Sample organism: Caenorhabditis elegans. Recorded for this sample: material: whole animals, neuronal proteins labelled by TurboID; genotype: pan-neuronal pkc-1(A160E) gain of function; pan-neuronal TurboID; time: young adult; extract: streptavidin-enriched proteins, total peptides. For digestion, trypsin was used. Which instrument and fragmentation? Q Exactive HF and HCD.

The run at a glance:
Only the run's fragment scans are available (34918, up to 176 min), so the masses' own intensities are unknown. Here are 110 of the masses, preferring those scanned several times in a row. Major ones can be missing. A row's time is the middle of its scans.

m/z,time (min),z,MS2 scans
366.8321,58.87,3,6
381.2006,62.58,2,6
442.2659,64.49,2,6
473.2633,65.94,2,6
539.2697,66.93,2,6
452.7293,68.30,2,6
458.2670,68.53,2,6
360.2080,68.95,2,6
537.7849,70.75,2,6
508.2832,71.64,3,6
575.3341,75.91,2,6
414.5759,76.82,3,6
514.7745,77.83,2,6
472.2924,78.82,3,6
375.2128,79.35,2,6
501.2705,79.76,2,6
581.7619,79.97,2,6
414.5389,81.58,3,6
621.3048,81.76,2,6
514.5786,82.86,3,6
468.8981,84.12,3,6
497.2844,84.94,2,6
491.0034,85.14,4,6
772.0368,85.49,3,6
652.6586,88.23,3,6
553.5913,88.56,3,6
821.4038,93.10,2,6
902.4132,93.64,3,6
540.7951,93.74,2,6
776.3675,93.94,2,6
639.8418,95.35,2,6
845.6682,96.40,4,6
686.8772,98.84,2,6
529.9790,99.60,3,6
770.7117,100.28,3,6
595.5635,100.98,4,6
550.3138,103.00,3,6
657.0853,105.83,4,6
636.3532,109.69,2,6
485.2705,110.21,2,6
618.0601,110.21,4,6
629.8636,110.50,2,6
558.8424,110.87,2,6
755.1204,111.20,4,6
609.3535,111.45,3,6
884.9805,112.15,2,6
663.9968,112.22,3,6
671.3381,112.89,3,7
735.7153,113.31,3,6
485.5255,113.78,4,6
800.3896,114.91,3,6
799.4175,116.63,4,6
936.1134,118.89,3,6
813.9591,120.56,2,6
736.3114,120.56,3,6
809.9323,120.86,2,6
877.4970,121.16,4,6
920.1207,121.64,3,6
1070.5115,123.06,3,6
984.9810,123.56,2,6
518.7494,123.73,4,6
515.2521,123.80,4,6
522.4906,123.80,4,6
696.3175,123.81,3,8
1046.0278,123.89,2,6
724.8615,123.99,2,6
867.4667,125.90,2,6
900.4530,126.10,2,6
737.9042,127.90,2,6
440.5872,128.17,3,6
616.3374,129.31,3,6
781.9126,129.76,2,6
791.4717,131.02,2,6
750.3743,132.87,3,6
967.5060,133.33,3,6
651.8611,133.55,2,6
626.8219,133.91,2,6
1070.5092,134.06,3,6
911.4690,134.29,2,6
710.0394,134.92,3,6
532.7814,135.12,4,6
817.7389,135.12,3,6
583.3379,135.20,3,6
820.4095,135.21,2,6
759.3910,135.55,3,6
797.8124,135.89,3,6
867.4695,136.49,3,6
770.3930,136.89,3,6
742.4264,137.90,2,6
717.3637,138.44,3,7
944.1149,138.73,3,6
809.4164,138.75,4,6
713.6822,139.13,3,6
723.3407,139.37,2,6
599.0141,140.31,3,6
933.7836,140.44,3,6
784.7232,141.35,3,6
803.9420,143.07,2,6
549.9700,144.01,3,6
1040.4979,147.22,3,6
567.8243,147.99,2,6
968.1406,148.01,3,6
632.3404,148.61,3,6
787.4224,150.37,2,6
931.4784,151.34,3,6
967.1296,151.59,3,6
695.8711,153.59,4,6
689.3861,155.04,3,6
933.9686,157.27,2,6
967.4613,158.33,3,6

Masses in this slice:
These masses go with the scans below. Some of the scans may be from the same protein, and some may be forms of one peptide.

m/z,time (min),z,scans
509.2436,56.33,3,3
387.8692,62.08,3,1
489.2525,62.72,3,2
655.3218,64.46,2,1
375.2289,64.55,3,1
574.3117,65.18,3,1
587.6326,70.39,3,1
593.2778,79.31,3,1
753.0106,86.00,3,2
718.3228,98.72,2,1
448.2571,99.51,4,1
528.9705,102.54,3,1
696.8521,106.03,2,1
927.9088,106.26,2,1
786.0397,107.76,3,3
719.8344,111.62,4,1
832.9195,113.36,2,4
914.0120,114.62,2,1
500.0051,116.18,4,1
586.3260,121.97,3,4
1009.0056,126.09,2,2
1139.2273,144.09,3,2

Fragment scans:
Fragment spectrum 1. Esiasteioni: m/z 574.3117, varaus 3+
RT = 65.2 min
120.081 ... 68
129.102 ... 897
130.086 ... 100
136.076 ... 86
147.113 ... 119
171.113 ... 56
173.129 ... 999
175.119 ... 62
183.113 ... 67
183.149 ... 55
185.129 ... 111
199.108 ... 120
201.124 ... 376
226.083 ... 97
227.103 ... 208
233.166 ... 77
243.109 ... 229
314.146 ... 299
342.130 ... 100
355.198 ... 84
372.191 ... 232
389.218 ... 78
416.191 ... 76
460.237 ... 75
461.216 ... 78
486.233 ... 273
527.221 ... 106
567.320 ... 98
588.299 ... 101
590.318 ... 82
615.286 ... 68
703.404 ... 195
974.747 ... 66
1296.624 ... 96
Peak labels:
129.102  y1-H2O
372.191  y3-H2O
703.404  y6
147.113  y1
588.299  b6
130.086  y1-NH3
567.320  y10^2
590.318  y5
460.237  b9^2
183.113  b2-NH3
Top hit: KAEGTTPPHVITVQDK (confidence 90%)
Protein: Ubiquinone biosynthesis monooxygenase COQ6, mitochondrial (coq-6, O01884)

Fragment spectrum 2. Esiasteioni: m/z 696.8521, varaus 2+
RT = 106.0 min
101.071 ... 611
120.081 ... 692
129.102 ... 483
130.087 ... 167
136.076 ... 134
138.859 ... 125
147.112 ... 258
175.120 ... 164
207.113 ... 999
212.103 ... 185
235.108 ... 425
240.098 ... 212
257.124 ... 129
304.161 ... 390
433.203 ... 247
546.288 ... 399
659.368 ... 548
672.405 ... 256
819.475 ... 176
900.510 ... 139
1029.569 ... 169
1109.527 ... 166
Peak labels:
207.113  a2
120.081  immonium F
101.071  immonium Q
659.368  y5
235.108  b2
546.288  y4
304.161  y2
433.203  y3
1029.569  y8
175.120  y1
900.510  y7
Top hit: SFEEQILLEER (confidence 99%)
Protein: MTOR-associated protein MEAK7 (eak-7, Q21342)

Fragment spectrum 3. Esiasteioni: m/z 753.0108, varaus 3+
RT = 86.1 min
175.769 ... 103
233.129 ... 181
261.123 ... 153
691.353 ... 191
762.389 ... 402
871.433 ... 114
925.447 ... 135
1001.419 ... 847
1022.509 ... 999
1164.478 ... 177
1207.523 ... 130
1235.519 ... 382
Peak labels:
1022.509  y10
1001.419  b9
762.389  y8
1235.519  b11
691.353  y7
233.129  internal-PY-CO
1164.478  b10
261.123  internal-PY
925.447  y9
1207.523  a11
Top hit: RTETPDDGEYAPYAGTGPGFR (confidence 90%)
Protein: Protein cab-1 (cab-1, Q93249)

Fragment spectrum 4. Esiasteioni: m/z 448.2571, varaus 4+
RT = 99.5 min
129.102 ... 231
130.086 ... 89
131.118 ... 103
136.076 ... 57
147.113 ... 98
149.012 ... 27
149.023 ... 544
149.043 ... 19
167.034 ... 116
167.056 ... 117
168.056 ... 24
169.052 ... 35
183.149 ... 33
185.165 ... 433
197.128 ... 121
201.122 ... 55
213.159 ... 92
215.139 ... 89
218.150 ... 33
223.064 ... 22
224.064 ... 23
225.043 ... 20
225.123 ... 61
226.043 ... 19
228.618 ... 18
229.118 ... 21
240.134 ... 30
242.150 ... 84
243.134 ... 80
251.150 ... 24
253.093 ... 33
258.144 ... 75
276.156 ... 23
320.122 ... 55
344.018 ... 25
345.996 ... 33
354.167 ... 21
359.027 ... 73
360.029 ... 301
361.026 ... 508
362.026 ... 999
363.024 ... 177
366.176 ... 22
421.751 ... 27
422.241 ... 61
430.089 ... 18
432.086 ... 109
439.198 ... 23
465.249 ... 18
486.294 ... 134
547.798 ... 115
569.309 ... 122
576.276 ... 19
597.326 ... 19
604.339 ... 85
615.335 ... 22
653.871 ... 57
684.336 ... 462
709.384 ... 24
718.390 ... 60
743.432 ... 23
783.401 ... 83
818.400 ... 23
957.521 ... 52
Peak labels:
129.102  y1-H2O
486.294  y4
547.798  y9^2
147.113  y1
130.086  y1-NH3
604.339  y10^2
242.150  b2
258.144  y2-H2O
225.123  b2-NH3
718.390  y12^2
653.871  y11^2
957.521  y8
421.751  y7^2
709.384  y12-H2O^2
276.156  y2
743.432  y6
615.335  y5
597.326  y5-H2O
Top hit: LQLEVLHDVKEPLEK (confidence 99%)
Protein: GDP-Man:Man(3)GlcNAc(2)-PP-Dol alpha-1,2-mannosyltransferase (algn-11, P53993)

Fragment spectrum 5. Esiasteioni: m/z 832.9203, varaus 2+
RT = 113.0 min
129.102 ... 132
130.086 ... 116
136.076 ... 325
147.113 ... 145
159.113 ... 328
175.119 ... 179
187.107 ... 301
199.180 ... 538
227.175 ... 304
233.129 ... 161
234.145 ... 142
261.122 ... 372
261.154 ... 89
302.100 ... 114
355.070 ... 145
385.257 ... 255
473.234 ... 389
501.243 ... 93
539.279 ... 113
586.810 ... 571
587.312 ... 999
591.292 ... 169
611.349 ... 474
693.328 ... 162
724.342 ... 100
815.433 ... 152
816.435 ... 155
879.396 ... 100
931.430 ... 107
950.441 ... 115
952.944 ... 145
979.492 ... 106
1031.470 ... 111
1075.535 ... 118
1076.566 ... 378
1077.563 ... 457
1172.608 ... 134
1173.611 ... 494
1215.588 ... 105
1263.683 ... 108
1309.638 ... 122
Peak labels: -
Top hit: unknown

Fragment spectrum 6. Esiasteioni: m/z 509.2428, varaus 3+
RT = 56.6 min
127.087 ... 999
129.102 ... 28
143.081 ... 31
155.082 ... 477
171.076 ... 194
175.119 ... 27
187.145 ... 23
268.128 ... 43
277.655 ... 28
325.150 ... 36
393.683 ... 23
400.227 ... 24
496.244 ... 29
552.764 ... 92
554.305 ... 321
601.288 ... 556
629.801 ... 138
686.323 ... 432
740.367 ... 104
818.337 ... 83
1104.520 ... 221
Peak labels: -
Top hit: no confident match

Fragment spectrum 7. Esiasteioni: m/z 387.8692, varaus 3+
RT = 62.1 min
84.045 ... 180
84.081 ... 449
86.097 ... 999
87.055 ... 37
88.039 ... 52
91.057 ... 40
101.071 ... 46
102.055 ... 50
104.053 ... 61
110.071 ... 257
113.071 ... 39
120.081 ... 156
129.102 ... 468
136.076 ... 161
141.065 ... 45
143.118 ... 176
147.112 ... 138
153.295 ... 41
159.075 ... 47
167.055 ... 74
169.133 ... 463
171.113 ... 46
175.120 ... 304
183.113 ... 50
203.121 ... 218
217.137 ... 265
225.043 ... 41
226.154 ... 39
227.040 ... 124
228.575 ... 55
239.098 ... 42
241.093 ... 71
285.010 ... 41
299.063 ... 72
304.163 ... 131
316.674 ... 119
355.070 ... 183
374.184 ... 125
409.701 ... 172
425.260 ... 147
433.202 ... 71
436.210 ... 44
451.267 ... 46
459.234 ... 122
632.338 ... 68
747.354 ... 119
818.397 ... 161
Peak labels:
86.097  immonium L/I
84.081  immonium K-NH3
175.120  y1
217.137  a2
84.045  immonium E-H2O
409.701  y7^2
818.397  y7
304.163  y2
374.184  y6^2
459.234  y8^2
316.674  y5^2
747.354  y6
433.202  y3
632.338  y5
104.053  immonium M
88.039  immonium D
102.055  immonium E
Top hit: LMVADAKEER (confidence 99%)
Protein: Enoyl reductase (ER) domain-containing protein (CELE_ZK829.7, Q23624)

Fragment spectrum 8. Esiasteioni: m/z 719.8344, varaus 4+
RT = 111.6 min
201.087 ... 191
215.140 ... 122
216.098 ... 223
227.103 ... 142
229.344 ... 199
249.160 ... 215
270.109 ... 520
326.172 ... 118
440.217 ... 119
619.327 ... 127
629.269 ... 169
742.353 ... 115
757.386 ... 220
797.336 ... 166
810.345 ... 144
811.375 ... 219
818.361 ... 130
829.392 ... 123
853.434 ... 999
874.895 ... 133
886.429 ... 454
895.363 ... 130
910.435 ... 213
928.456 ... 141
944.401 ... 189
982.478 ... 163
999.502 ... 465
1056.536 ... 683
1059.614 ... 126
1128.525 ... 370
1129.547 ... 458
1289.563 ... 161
Peak labels:
853.434  y7
999.502  b9
1129.547  y9
1128.525  b10
216.098  internal-TN
811.375  b7-H2O
910.435  b8-H2O
201.087  internal-AE
629.269  b5
982.478  y8
1289.563  y10
227.103  internal-EP
928.456  b8
874.895  y14^2
818.361  y13^2
619.327  y5
829.392  b7
215.140  internal-IT
742.353  b6
Top hit: AYHEQLSVAEITNMC(cam)FEPHNQMVK (confidence 99%)
Protein: Tubulin alpha-3 chain (mec-12, P91910)

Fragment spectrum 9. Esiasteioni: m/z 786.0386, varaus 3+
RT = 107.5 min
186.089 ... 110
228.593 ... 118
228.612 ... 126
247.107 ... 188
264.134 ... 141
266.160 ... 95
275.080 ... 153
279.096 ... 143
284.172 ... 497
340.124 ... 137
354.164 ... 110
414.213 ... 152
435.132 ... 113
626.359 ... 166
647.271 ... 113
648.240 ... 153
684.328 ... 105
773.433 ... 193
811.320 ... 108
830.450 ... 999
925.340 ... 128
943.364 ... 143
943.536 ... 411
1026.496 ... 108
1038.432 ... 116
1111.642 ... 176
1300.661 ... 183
Peak labels: -
Top hit: unknown

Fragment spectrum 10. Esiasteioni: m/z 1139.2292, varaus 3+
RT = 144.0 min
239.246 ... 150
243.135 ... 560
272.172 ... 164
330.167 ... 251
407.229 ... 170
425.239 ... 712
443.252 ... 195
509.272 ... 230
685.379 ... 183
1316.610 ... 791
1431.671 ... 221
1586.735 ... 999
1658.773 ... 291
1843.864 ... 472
Peak labels:
1586.735  y14
1316.610  y23^2
425.239  b4-H2O
243.135  b2
1843.864  y16
330.167  internal-SIE
443.252  b4
685.379  b6
272.172  y2
Top hit: EIISIEVPNTTLFDWAPDGQHFVTC(cam)TTAPR (confidence 60%)
Protein: Eukaryotic translation initiation factor 2A (eif-2A, Q19052), if the peptide is right

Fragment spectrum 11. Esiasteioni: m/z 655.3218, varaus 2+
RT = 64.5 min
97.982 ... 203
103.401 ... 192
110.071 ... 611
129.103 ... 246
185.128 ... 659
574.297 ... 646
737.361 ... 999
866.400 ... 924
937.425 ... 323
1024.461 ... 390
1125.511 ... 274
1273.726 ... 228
Peak labels:
737.361  y7
866.400  y8
185.128  b2
574.297  y6
1024.461  y10
937.425  y9
1125.511  y11
Top hit: LATSAEYSGSAPR (confidence 99%)
Protein: Protein cab-1 (cab-1, Q93249)

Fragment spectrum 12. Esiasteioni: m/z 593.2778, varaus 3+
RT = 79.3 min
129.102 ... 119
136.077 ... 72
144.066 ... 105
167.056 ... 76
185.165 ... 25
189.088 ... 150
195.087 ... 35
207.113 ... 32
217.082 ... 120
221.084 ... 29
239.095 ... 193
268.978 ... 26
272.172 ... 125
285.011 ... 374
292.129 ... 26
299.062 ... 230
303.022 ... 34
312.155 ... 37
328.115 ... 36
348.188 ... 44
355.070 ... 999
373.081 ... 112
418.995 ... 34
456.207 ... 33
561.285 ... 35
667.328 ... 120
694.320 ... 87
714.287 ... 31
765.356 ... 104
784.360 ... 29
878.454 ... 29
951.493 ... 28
Peak labels:
189.088  a2
217.082  b2
667.328  y12^2
129.102  y1-H2O
765.356  y7
694.320  y6
348.188  y3
312.155  b3-H2O
328.115  internal-DPD
561.285  y10^2
456.207  internal-PDDK
Top hit: DTLDPDDKLASMQSNK (confidence 90%)
Protein: Transthyretin-like protein 15 (ttr-15, Q22288)

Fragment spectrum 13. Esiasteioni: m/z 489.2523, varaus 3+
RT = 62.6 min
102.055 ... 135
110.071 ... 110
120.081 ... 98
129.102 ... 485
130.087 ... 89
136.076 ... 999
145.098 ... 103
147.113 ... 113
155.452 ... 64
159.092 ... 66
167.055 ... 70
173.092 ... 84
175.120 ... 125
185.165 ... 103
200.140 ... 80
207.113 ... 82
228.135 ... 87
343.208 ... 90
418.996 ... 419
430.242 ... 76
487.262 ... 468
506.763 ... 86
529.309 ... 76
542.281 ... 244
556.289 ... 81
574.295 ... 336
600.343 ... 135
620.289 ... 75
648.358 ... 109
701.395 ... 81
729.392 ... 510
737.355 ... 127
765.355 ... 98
Peak labels:
136.076  immonium Y
729.392  b7
487.262  y5
574.295  y6
102.055  immonium E
600.343  b6
737.355  y7
175.120  y1
145.098  internal-AT-CO
343.208  y3
173.092  internal-AT
207.113  y4-NH3^2
701.395  a7
556.289  y6-H2O
529.309  b5
430.242  y4
Top hit: RLATSAEYSGSAPR (confidence 99%)
Protein: Protein cab-1 (cab-1, Q93249)

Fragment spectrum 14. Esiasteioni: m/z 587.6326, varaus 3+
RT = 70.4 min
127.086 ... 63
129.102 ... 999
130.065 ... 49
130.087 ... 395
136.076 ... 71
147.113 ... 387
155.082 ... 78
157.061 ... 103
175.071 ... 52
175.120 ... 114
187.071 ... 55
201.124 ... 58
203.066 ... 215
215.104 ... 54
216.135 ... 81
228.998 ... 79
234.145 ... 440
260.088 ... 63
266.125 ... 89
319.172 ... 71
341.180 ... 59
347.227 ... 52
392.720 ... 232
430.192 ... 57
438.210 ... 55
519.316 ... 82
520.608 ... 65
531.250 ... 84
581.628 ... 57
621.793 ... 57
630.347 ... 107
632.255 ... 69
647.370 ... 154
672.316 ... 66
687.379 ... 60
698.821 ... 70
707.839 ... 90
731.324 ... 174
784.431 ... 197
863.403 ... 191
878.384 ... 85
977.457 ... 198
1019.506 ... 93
Peak labels:
129.102  y1-H2O
234.145  y2
130.087  y1-NH3
147.113  y1
392.720  y7^2
203.066  b2
977.457  b9
784.431  y7
731.324  b7
647.370  y6
630.347  y6-NH3
707.839  b13^2
266.125  internal-HQ
878.384  b8
519.316  y5
216.135  y2-H2O
698.821  b13-H2O^2
632.255  b6
672.316  b12^2
260.088  b3
201.124  y4-NH3^2
581.628  p-H2O^3
430.192  internal-DGEK
621.793  b11^2
438.210  internal-HQTA
187.071  internal-GE
215.104  internal-DV
347.227  y3
175.071  a2
Top hit: SDGEKDVFVHQTAISK (confidence 99%)
Protein: CSD domain-containing protein (cey-3, P91398)

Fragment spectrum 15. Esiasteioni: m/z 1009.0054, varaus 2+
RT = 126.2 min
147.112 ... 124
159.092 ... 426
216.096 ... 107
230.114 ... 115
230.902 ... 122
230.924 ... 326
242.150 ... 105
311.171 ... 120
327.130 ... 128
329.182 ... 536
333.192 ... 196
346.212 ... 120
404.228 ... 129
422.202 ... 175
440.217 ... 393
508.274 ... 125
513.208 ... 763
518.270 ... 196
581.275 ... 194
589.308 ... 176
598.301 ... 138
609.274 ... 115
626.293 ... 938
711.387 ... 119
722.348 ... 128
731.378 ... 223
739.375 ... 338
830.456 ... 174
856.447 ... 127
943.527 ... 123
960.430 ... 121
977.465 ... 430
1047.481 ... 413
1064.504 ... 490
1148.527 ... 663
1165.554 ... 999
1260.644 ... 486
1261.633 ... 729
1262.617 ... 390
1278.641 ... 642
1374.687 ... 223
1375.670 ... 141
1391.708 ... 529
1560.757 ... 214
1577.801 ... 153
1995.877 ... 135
Peak labels: -
Top hit: no reliable match

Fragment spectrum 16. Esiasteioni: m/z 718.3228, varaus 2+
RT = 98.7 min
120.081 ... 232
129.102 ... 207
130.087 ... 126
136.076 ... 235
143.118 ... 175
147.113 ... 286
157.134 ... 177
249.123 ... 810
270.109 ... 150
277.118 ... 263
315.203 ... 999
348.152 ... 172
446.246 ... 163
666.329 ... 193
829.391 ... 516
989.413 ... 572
Peak labels:
315.203  y3
249.123  a2
989.413  y8
829.391  y7
147.113  y1
277.118  b2
136.076  immonium Y
120.081  immonium F
129.102  y1-H2O
666.329  y6
348.152  b3
446.246  y4
130.087  y1-NH3
Top hit: EFAVC(cam)YGYMPAK (confidence 99%)
Protein: Eukaryotic translation initiation factor 2A (eif-2A, Q19052)

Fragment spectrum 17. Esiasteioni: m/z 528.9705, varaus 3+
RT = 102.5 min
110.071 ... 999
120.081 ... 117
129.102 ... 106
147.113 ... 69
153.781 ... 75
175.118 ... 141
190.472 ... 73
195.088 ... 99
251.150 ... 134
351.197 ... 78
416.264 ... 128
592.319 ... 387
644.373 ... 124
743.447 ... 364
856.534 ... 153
Peak labels:
110.071  immonium H
592.319  b6
743.447  y6
856.534  y7
175.118  y1
251.150  internal-HL
416.264  y3
644.373  y5
195.088  b2
Top hit: HGVLNAHLVLDQLR (confidence 99%)
Protein: Non-muscle myosin heavy chain II (nmy-2, Q22869)

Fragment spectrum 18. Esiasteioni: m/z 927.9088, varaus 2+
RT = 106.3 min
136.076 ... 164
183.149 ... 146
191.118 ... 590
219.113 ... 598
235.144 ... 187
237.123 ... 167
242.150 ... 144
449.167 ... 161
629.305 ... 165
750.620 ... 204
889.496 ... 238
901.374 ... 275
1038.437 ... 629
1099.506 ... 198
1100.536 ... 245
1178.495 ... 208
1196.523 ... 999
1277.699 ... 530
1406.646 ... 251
Peak labels:
1196.523  y12
1038.437  y10
219.113  b2
191.118  a2
1406.646  y14
1178.495  y12-H2O
237.123  y2
449.167  b4
Top hit: AFDDPLGTGSADREDAFA (confidence 90%)
Protein: Pre-mRNA-splicing factor 8 homolog (prp-8, P34369)

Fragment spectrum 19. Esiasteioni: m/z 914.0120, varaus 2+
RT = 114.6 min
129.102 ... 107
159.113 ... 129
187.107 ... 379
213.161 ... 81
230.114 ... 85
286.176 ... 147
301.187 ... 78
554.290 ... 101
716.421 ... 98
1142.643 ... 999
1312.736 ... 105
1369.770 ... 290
Peak labels:
1142.643  y11
187.107  b2
1369.770  y14
286.176  b3
159.113  a2
129.102  y1-H2O
1312.736  y13
554.290  b7-H2O
716.421  y7
230.114  internal-ATG
Top hit: SVVATGGLPDTILLNSAAK (confidence 90%)
Protein: Large ribosomal subunit protein mL37 (mrpl-37, O18199)

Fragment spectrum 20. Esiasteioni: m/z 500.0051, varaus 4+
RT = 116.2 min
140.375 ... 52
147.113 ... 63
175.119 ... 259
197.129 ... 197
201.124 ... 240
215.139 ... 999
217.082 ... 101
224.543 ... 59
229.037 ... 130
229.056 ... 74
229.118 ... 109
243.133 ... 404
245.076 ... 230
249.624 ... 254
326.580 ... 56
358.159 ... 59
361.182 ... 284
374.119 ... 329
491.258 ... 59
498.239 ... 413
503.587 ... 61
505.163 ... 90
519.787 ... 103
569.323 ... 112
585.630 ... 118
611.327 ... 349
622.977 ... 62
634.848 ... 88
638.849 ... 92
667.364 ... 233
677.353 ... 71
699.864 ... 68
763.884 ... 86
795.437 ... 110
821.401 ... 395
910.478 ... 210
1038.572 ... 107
Peak labels:
215.139  a2
498.239  y4
243.133  b2
821.401  y14^2
611.327  y5
374.119  internal-DEE
361.182  y3
175.119  y1
249.624  y4^2
201.124  internal-ID-CO
245.076  internal-DE
910.478  y8
585.630  y15^3
569.323  y10^2
795.437  y7
229.118  internal-ID
1038.572  y9
519.787  y9^2
217.082  internal-DE-CO
505.163  internal-DEEM
634.848  y11^2
763.884  y13^2
358.159  internal-EID
Top hit: LEIDEEMVKDAILHGER (confidence 99%)
Protein: Large ribosomal subunit protein mL37 (mrpl-37, O18199)

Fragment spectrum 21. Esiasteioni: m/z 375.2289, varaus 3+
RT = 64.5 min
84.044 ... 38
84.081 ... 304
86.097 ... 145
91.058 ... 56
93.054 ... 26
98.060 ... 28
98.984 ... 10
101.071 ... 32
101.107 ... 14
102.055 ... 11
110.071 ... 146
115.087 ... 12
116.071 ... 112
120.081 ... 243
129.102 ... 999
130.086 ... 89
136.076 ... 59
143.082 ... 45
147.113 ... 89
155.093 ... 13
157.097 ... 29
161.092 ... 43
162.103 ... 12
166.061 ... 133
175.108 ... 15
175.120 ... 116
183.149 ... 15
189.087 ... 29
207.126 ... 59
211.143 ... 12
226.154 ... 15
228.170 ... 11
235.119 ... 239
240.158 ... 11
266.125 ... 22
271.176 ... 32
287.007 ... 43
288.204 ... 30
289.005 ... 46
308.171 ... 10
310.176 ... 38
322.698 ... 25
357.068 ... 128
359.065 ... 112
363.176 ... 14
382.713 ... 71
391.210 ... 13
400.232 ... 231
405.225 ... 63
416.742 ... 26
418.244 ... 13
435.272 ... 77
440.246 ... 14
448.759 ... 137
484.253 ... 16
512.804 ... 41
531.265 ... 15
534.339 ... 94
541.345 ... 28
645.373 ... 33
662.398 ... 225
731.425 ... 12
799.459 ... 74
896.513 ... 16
Peak labels:
84.081  immonium K-NH3
120.081  immonium F
400.232  y6^2
662.398  y5
110.071  immonium H
86.097  immonium L/I
448.759  y7^2
175.120  y1
534.339  y4
435.272  y3
799.459  y6
512.804  y8^2
84.044  immonium Q-NH3
645.373  y5-NH3
101.071  immonium Q
271.176  y2-NH3
288.204  y2
896.513  y7
440.246  y7-NH3^2
101.107  immonium K
363.176  internal-PHQ
418.244  y3-NH3
211.143  b2-NH3
228.170  b2
Top hit: VKPHQVFLR (confidence 99%)
Protein: Dolichyl-diphosphooligosaccharide--protein glycosyltransferase subunit 2 (ostd-1, P91390)

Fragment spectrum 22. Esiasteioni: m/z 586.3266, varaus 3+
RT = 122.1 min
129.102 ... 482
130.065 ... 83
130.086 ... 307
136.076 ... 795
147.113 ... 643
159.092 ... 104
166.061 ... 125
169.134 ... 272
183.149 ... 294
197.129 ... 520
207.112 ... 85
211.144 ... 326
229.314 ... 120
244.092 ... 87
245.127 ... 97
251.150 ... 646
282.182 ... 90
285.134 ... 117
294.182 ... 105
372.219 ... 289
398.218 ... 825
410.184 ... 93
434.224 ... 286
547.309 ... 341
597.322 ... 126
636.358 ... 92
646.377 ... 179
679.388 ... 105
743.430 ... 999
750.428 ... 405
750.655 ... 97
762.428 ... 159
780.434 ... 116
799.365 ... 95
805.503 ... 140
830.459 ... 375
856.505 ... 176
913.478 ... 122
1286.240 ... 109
Peak labels:
743.430  y7
398.218  b3
251.150  b2
147.113  y1
197.129  internal-PV
129.102  y1-H2O
830.459  y8
547.309  y5
211.144  internal-PL
130.086  y1-NH3
183.149  internal-PL-CO
372.219  y7^2
434.224  y4
169.134  internal-PV-CO
646.377  y6
762.428  b7-H2O
597.322  internal-PVISAE
285.134  internal-HF
780.434  b7
679.388  b6
245.127  internal-FP
282.182  internal-PLA
Top hit: IHFPLATFSPVISAEK (confidence 99%)
Protein: Tubulin alpha-3 chain (mec-12, P91910)

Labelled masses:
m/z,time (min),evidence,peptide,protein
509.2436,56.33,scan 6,unlabelled,-
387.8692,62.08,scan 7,LMVADAKEER,Enoyl reductase (ER) domain-containing protein (Q23624)
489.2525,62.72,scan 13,RLATSAEYSGSAPR,cab-1
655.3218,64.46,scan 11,LATSAEYSGSAPR,cab-1
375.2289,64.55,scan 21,VKPHQVFLR,ostd-1
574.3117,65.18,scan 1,KAEGTTPPHVITVQDK,coq-6
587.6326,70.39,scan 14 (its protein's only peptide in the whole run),SDGEKDVFVHQTAISK,cey-3 (rests on one peptide)
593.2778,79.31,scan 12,DTLDPDDKLASMQSNK,ttr-15
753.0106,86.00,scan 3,RTETPDDGEYAPYAGTGPGFR,cab-1
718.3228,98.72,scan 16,EFAVC(cam)YGYMPAK,eif-2A
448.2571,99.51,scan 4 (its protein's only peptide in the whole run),LQLEVLHDVKEPLEK,algn-11 (rests on one peptide)
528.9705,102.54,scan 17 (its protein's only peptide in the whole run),HGVLNAHLVLDQLR,nmy-2 (rests on one peptide)
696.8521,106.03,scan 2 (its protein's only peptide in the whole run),SFEEQILLEER,eak-7 (rests on one peptide)
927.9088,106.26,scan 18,AFDDPLGTGSADREDAFA,prp-8
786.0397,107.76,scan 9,unlabelled,-
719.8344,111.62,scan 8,AYHEQLSVAEITNMC(cam)FEPHNQMVK,mec-12
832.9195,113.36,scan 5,unlabelled,-
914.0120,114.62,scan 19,SVVATGGLPDTILLNSAAK,mrpl-37
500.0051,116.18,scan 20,LEIDEEMVKDAILHGER,mrpl-37
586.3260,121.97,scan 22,IHFPLATFSPVISAEK,mec-12
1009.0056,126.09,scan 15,unlabelled,-
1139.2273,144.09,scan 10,EIISIEVPNTTLFDWAPDGQHFVTC(cam)TTAPR (uncertain),"eif-2A, if the peptide is right"

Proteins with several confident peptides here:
- Scans 3, 11 and 13: 3 peptides of Protein cab-1 (cab-1, Q93249). These scans cover residues 281-294 and 329-349 of its 425 residues.
- Scans 8 and 22: 2 peptides of Tubulin alpha-3 chain (mec-12, P91910). These scans cover residues 265-304 of its 450 residues.
- Scans 19 and 20: 2 peptides of Large ribosomal subunit protein mL37 (mrpl-37, O18199). These scans cover residues 115-150 of its 432 residues.